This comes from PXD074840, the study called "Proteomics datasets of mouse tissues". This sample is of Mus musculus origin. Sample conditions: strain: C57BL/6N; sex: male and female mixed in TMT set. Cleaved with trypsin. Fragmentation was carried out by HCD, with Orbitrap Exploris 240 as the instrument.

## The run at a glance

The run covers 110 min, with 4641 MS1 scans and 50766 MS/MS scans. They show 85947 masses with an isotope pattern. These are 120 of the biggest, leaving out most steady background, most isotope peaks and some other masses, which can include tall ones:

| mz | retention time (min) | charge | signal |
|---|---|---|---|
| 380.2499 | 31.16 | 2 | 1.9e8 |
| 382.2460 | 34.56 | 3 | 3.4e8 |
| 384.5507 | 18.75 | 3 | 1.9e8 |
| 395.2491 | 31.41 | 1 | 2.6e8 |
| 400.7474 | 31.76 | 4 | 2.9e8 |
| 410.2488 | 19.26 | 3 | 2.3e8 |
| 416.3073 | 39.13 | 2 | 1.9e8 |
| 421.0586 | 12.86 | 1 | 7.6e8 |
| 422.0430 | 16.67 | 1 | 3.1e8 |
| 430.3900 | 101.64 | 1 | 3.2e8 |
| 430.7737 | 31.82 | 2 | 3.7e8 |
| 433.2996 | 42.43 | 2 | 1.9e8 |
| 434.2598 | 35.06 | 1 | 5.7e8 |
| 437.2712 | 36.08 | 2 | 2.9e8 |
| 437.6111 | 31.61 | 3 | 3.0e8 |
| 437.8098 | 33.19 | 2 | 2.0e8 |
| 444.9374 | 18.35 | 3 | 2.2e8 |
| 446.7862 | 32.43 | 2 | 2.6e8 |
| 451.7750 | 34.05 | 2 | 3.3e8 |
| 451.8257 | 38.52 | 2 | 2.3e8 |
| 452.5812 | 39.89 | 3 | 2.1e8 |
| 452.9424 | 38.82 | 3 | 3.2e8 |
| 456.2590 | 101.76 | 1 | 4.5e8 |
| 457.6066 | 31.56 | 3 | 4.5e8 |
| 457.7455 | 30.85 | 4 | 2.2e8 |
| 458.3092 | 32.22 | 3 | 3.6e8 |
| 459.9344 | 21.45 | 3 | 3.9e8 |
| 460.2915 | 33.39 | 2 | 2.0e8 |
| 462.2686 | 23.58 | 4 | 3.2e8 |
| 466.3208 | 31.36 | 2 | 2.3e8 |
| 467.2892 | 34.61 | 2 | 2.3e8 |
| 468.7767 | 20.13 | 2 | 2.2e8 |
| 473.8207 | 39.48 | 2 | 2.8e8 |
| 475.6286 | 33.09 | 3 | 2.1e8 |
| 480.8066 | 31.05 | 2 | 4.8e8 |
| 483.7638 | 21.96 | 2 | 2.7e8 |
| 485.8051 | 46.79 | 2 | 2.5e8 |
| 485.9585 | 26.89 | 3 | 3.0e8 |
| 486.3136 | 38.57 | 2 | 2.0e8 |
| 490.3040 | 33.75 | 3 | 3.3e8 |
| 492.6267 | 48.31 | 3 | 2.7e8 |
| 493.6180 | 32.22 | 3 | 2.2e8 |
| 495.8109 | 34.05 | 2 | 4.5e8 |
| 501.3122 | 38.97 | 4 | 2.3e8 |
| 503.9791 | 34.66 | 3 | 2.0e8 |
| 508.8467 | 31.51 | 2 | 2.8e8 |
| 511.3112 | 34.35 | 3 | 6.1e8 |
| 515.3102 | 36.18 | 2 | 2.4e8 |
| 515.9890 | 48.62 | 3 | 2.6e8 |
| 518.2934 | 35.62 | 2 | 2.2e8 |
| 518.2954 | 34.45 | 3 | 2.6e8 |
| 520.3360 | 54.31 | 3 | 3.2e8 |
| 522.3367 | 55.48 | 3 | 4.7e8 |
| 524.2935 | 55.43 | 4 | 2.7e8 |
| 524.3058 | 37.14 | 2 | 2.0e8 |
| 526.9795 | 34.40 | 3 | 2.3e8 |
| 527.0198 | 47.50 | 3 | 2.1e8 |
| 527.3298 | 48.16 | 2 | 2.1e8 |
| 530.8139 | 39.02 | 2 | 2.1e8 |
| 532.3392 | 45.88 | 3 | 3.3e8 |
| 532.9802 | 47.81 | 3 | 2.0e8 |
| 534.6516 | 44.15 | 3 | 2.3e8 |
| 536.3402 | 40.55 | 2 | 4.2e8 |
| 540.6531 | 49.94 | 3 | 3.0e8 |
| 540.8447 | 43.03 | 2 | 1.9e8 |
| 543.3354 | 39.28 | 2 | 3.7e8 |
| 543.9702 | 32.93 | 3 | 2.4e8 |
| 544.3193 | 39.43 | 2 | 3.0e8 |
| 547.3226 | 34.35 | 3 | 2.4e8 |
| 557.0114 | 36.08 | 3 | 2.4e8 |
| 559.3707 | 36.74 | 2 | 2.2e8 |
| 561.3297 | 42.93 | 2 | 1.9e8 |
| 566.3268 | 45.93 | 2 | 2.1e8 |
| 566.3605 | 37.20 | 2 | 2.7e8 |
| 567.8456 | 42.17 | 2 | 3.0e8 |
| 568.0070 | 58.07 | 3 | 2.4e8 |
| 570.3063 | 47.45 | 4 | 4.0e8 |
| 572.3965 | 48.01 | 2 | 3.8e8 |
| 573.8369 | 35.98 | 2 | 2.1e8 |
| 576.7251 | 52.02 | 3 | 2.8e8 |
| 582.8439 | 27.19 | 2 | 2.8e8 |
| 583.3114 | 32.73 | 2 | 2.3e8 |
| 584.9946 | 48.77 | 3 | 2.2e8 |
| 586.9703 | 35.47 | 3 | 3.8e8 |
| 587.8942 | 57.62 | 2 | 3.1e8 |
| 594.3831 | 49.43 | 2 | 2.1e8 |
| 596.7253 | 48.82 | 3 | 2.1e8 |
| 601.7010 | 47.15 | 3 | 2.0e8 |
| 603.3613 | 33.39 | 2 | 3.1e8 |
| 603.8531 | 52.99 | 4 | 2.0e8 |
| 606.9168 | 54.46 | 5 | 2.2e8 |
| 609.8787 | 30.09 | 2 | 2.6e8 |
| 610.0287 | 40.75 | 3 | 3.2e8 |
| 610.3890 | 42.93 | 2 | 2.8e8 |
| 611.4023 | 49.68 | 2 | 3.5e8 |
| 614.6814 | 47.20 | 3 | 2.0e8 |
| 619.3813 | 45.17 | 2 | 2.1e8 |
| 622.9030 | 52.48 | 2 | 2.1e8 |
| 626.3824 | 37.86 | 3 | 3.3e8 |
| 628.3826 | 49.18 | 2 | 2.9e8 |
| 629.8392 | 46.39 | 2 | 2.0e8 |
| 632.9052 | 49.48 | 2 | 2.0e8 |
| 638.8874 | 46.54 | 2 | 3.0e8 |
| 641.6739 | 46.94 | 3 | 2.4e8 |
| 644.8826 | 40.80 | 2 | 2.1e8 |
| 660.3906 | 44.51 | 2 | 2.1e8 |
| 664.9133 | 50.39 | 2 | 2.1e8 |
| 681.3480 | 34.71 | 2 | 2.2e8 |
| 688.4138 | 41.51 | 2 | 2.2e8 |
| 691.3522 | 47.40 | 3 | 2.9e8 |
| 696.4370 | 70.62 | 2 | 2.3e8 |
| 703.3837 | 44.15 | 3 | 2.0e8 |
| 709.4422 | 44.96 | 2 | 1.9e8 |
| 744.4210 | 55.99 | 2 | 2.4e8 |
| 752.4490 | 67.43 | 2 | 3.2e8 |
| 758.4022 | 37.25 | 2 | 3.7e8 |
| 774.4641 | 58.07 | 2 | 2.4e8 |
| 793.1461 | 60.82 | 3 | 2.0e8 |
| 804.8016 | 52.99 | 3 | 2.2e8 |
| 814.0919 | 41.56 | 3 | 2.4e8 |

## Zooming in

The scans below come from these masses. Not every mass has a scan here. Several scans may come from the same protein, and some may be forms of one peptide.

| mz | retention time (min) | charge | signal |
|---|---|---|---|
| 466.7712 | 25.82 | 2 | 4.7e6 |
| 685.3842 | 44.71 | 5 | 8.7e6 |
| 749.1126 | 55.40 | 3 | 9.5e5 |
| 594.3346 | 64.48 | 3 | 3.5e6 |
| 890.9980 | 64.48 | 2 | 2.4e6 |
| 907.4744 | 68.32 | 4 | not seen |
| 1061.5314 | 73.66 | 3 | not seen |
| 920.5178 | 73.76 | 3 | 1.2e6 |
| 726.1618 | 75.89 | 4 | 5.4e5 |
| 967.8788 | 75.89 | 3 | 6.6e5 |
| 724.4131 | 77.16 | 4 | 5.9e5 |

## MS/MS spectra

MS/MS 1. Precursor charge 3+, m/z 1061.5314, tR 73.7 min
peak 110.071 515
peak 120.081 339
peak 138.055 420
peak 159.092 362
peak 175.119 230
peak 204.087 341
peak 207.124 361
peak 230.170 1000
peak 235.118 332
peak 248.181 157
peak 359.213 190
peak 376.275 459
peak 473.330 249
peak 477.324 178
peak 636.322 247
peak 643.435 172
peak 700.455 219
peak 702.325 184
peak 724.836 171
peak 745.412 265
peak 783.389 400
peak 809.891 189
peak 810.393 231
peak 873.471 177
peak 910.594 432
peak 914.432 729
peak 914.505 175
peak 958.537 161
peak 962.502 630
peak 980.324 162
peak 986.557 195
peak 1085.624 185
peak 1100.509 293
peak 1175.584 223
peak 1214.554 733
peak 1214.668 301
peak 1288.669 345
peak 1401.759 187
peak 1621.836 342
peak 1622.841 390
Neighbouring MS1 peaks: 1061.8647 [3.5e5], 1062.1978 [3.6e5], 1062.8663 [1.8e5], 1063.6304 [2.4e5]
Ranked matches:
* [+229.1629]-NYEFMWNPHLGYILTC[+57.0215]PSNLGTGLR	firm, 99%
From: Creatine kinase B-type (Ckb, Q04447)
Ions assigned:
175.119 → y1
914.505 → y9
1175.584 → y11
1288.669 → y12
1401.759 → y13
1621.836 → y15
636.322 → b3
783.389 → b4
914.432 → b5
1100.509 → b6
1214.554 → b7
724.836 → b9 2+
809.891 → b11 2+
207.124 → int. PH-CO
235.118 → int. PH
110.071 → H immonium
120.081 → F immonium
159.092 → W immonium
230.170 → whole tag
810.393 → b11 2+ isotope
1622.841 → y15 isotope

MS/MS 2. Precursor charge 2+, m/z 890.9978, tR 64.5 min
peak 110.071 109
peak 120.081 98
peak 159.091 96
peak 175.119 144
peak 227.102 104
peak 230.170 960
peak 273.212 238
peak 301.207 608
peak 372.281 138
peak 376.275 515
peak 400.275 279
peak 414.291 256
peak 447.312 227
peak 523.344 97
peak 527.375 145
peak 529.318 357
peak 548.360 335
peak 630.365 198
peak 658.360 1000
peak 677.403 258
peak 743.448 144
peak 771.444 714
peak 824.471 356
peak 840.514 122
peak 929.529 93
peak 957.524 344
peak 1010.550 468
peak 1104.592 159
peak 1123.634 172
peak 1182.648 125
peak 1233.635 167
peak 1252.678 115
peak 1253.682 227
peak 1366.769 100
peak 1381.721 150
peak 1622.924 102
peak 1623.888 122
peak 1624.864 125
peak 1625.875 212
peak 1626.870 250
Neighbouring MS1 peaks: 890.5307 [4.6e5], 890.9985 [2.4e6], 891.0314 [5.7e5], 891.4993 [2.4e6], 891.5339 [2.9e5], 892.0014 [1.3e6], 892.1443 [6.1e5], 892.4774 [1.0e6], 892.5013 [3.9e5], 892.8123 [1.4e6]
Ranked matches:
* [+229.1629]-AVEEIWFETAK[+229.1629]	firm, 99%
From: Hydroxylysine kinase (Hykk, Q5U5V2)
Ions assigned:
376.275 → y1
447.312 → y2
548.360 → y3
677.403 → y4
824.471 → y5
1010.550 → y6
1123.634 → y7
1252.678 → y8
1381.721 → y9
301.207 → b1
400.275 → b2
529.318 → b3
658.360 → b4
771.444 → b5
957.524 → b6
1104.592 → b7
1233.635 → b8
273.212 → a1
372.281 → a2
630.365 → a4
743.448 → a5
929.529 → a6
120.081 → F immonium
159.091 → W immonium
230.170 → whole tag

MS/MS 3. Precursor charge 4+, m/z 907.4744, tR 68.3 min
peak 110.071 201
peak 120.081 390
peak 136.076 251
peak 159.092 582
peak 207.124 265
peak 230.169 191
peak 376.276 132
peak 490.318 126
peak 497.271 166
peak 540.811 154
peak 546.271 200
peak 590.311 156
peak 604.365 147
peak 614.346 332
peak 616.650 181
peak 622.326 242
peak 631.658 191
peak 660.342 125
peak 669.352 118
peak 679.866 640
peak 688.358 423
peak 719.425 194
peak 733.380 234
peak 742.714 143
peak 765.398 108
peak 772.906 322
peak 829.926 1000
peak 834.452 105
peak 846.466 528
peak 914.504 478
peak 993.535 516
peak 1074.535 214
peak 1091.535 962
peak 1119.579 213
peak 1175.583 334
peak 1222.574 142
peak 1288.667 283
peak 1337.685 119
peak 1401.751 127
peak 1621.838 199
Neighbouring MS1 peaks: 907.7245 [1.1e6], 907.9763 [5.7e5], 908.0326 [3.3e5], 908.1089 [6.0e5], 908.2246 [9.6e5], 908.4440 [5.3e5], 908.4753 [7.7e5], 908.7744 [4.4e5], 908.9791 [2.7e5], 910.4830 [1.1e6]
Against scan 1, this peptide measures about 444.30 Da heavier. Shared peaks include that scan's y9, y11, y12, y13 and y15.
Ranked matches:
* [+229.1629]-SK[+229.1629]NYEFMWNPHLGYILTC[+57.0215]PSNLGTGLR	firm, 99%
From: Creatine kinase B-type (Ckb, Q04447)
Ions assigned:
914.504 → y9
1074.535 → y10
1175.583 → y11
1288.667 → y12
1401.751 → y13
1621.838 → y15
540.811 → b5 2+
614.346 → b6 2+
679.866 → b7 2+
772.906 → b8 2+
829.926 → b9 2+
631.658 → b11 3+
669.352 → b12 3+
688.358 → b13 3+
742.714 → b14 3+
110.071 → H immonium
120.081 → F immonium
136.076 → Y immonium
159.092 → W immonium
230.169 → whole tag

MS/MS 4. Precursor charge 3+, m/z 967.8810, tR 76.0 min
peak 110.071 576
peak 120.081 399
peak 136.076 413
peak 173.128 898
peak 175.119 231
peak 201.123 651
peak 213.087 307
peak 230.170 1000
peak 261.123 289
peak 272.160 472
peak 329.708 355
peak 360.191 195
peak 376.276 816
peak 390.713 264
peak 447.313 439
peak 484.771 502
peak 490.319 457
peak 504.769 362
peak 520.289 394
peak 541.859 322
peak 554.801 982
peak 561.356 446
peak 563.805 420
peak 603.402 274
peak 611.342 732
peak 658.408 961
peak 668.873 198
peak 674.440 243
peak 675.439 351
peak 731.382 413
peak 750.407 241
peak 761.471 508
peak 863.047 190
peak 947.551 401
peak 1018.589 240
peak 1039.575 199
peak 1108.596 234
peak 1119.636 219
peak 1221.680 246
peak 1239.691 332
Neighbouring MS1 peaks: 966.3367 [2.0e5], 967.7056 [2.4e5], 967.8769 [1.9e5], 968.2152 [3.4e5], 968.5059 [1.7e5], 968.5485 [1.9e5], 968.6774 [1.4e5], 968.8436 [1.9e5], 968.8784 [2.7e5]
Ranked matches:
* [+229.1629]-SLTHTQAASLPYVALTAWSAINK[+229.1629]	firm, 99%
From: NAD(P)H oxidoreductase RTN4IP1, mitochondrial (Rtn4ip1, Q924D0)
Ions assigned:
376.276 → y1
490.319 → y2
603.402 → y3
674.440 → y4
761.471 → y5
947.551 → y6
1018.589 → y7
1119.636 → y8
484.771 → b7 2+
1039.575 → b8
520.289 → b8 2+
563.805 → b9 2+
1239.691 → b10
668.873 → b11 2+
750.407 → b12 2+
1108.596 → b9-H2O
554.801 → b9-H2O 2+
1221.680 → b10-H2O
611.342 → b10-H2O 2+
173.128 → int. SL-CO
201.123 → int. SL
261.123 → int. PY
272.160 → int. ASL
360.191 → int. PYV
110.071 → H immonium
136.076 → Y immonium
230.170 → whole tag

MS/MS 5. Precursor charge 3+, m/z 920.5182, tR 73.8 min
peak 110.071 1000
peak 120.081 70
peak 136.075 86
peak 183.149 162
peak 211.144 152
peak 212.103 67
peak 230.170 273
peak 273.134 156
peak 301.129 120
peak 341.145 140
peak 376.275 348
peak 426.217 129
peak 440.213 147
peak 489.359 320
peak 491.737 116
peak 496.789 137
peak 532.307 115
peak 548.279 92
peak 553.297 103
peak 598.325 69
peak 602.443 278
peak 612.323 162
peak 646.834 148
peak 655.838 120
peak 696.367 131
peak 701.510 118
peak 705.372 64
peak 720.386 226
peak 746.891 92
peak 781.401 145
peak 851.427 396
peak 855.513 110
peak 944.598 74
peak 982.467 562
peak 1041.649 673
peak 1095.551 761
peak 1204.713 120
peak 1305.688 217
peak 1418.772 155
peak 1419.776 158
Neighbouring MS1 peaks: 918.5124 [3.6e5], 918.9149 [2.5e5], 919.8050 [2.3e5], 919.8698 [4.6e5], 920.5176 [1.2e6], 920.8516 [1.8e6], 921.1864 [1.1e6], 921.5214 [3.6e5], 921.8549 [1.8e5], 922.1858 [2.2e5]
Ranked matches:
* [+229.1629]-FTQNMMLPIIHYPNEVIIK[+229.1629]	firm, 99%
From: NAD(P)H oxidoreductase RTN4IP1, mitochondrial (Rtn4ip1, Q924D0)
Ions assigned:
376.275 → y1
489.359 → y2
602.443 → y3
701.510 → y4
944.598 → y6
1041.649 → y7
1204.713 → y8
720.386 → b4
851.427 → b5
982.467 → b6
1095.551 → b7
1305.688 → b9
1418.772 → b10
183.149 → int. LP-CO
211.144 → int. LP
212.103 → int. PN
273.134 → int. HY-CO
301.129 → int. HY
341.145 → int. PNE
440.213 → int. PNEV
553.297 → int. PNEVI
110.071 → H immonium
120.081 → F immonium
136.075 → Y immonium
230.170 → whole tag
1419.776 → b10 isotope

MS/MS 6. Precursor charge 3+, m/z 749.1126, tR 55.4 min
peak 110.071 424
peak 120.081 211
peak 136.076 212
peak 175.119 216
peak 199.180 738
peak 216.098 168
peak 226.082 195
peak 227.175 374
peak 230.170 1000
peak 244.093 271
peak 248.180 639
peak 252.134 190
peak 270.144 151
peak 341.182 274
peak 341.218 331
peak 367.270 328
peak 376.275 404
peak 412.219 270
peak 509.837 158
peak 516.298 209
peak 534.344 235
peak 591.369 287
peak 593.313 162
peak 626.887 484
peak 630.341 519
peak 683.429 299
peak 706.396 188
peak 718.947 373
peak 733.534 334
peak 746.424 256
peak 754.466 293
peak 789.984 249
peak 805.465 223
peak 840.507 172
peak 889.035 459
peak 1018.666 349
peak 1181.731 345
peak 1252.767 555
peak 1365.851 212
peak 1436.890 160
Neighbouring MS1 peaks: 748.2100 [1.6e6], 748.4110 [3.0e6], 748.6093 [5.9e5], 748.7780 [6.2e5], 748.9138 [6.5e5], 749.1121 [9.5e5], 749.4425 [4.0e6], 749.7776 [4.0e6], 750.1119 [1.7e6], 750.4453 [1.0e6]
Ranked matches: no peptide assigned

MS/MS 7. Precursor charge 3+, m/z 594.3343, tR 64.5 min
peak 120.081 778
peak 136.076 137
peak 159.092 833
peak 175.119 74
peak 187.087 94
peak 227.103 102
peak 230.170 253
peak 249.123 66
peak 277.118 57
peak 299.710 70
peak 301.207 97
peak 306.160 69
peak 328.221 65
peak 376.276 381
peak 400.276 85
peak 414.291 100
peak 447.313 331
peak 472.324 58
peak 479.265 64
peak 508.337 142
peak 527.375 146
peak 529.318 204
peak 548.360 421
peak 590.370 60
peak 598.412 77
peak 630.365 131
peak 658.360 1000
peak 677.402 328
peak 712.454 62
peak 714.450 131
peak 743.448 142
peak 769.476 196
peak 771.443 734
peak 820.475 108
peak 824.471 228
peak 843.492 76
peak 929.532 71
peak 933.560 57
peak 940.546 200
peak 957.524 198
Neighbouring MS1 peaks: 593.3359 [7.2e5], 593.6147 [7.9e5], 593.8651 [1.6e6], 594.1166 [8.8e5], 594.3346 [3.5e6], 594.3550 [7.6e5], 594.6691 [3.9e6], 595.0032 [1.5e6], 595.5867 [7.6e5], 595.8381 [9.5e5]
The same neutral mass as scan 2, in a different charge state and at about the same time. The peaks in common include that scan's b4, b5, b6, y1, y2, y3, y4 and y5.
Ranked matches:
* [+229.1629]-AVEEIWFETAK[+229.1629]	firm, 99%
From: Hydroxylysine kinase (Hykk, Q5U5V2)
Ions assigned:
376.276 → y1
447.313 → y2
548.360 → y3
677.402 → y4
824.471 → y5
301.207 → b1
400.276 → b2
529.318 → b3
658.360 → b4
771.443 → b5
957.524 → b6
630.365 → a4
743.448 → a5
929.532 → a6
249.123 → int. FE-CO
277.118 → int. FE
120.081 → F immonium
159.092 → W immonium
230.170 → whole tag

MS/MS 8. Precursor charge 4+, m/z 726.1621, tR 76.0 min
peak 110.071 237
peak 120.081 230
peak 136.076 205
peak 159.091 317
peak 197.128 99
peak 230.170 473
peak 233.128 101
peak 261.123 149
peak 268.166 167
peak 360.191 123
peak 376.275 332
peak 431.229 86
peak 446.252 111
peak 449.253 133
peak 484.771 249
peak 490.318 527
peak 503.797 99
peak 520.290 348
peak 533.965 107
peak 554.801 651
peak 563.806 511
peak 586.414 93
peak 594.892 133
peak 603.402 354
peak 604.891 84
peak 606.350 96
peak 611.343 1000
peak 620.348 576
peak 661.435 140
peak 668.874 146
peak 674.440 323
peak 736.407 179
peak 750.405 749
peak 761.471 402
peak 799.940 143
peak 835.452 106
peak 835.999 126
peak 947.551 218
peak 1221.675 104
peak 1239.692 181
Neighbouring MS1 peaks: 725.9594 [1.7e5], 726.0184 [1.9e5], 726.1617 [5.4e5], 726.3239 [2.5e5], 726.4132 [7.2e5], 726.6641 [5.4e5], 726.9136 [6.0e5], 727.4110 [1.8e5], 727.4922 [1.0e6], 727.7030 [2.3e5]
Same neutral mass as scan 4, at another charge and at about the same time. The peaks in common include scan 4's b11 2+, b12 2+, y1, y2, y3, y4, y5 and y6.
Ranked matches:
* [+229.1629]-SLTHTQAASLPYVALTAWSAINK[+229.1629]	firm, 99%
From: NAD(P)H oxidoreductase RTN4IP1, mitochondrial (Rtn4ip1, Q924D0)
Ions assigned:
376.275 → y1
490.318 → y2
603.402 → y3
674.440 → y4
761.471 → y5
947.551 → y6
449.253 → b6 2+
484.771 → b7 2+
520.290 → b8 2+
563.806 → b9 2+
1239.692 → b10
620.348 → b10 2+
668.874 → b11 2+
750.405 → b12 2+
799.940 → b13 2+
835.452 → b14 2+
554.801 → b9-H2O 2+
1221.675 → b10-H2O
611.343 → b10-H2O 2+
233.128 → int. PY-CO
261.123 → int. PY
360.191 → int. PYV
431.229 → int. PYVA
110.071 → H immonium
136.076 → Y immonium
159.091 → W immonium
230.170 → whole tag

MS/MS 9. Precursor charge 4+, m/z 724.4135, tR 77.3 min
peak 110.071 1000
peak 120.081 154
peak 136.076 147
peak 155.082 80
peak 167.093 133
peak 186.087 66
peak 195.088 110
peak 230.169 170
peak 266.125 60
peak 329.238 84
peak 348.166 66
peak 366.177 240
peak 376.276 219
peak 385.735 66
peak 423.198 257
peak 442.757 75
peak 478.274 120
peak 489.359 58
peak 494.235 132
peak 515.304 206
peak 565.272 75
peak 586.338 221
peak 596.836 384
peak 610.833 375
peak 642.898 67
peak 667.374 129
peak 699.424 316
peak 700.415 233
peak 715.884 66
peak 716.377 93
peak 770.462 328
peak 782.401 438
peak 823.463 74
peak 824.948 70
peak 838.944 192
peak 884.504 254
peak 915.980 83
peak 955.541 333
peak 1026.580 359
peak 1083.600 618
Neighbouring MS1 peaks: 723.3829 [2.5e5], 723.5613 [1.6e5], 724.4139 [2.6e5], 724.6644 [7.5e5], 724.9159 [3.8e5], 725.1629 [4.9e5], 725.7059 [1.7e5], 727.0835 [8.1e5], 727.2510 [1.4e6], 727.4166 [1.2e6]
Ranked matches:
* [+229.1629]-K[+229.1629]LGADEVIDYTLGSVEEQLK[+229.1629]	tentative, 60%
* another sequence or form	tentative, 40%
From: NAD(P)H oxidoreductase RTN4IP1, mitochondrial (Rtn4ip1, Q924D0), if the peptide is right
Ions assigned:
376.276 → y1
489.359 → y2
642.898 → b8 2+
700.415 → b9 2+
823.463 → b11-H2O 2+
136.076 → Y immonium
230.169 → whole tag

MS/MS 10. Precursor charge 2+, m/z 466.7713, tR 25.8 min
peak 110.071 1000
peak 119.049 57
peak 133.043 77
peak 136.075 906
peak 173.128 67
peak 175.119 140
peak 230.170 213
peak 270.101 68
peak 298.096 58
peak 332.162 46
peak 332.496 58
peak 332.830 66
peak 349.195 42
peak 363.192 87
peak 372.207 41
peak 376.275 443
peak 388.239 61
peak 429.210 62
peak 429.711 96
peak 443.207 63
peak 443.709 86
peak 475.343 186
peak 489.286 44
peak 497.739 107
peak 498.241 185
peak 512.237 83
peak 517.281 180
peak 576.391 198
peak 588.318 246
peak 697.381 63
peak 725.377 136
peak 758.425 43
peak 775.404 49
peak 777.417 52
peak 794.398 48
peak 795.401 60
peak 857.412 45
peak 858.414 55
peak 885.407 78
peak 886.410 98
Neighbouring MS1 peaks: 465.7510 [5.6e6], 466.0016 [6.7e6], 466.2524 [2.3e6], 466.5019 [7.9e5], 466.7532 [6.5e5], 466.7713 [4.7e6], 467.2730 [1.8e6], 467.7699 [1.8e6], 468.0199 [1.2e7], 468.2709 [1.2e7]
Ranked matches:
* [+229.1629]-VGGLSDR	tentative, 50%
* another sequence or form	tentative, 50%
From: a variant or close relative of NAD(P)H oxidoreductase RTN4IP1, mitochondrial (Rtn4ip1, Q924D0), if the peptide is right
Ions assigned:
175.119 → y1
758.425 → b6
230.170 → whole tag
Likely interfering peptide: [+229.1629]-ASEAHC[+57.0215]HYVTVK[+229.1629], charge 4, m/z 465.75; its peaks: y1 376.275, b2 388.239, y2 475.343, b3 517.281, y3 576.391, b4 588.318, b5 725.377, b6 885.407

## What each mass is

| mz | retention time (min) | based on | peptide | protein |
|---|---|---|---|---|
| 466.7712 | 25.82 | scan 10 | [+229.1629]-VGGLSDR (uncertain) | a variant or close relative of Rtn4ip1, if the peptide is right |
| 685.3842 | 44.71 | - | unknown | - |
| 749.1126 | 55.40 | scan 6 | unknown | - |
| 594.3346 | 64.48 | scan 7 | [+229.1629]-AVEEIWFETAK[+229.1629] | Hykk |
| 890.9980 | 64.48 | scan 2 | [+229.1629]-AVEEIWFETAK[+229.1629] | Hykk |
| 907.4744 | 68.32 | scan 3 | [+229.1629]-SK[+229.1629]NYEFMWNPHLGYILTC[+57.0215]PSNLGTGLR | Ckb |
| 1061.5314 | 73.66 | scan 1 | [+229.1629]-NYEFMWNPHLGYILTC[+57.0215]PSNLGTGLR | Ckb |
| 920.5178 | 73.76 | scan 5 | [+229.1629]-FTQNMMLPIIHYPNEVIIK[+229.1629] | Rtn4ip1 |
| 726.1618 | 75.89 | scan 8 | [+229.1629]-SLTHTQAASLPYVALTAWSAINK[+229.1629] | Rtn4ip1 |
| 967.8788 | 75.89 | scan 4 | [+229.1629]-SLTHTQAASLPYVALTAWSAINK[+229.1629] | Rtn4ip1 |
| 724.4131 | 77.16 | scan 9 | [+229.1629]-K[+229.1629]LGADEVIDYTLGSVEEQLK[+229.1629] (uncertain) | Rtn4ip1, if the peptide is right |

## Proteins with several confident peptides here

- Scans 1 and 3: 2 peptides of Creatine kinase B-type (Ckb, Q04447). These scans cover residues 266-292 of its 381 residues.
- Scans 4, 5 and 8: 2 peptides of NAD(P)H oxidoreductase RTN4IP1, mitochondrial (Rtn4ip1, Q924D0). These scans cover residues 59-77 and 172-194 of its 396 residues. Scans 9 and 10 may belong here too.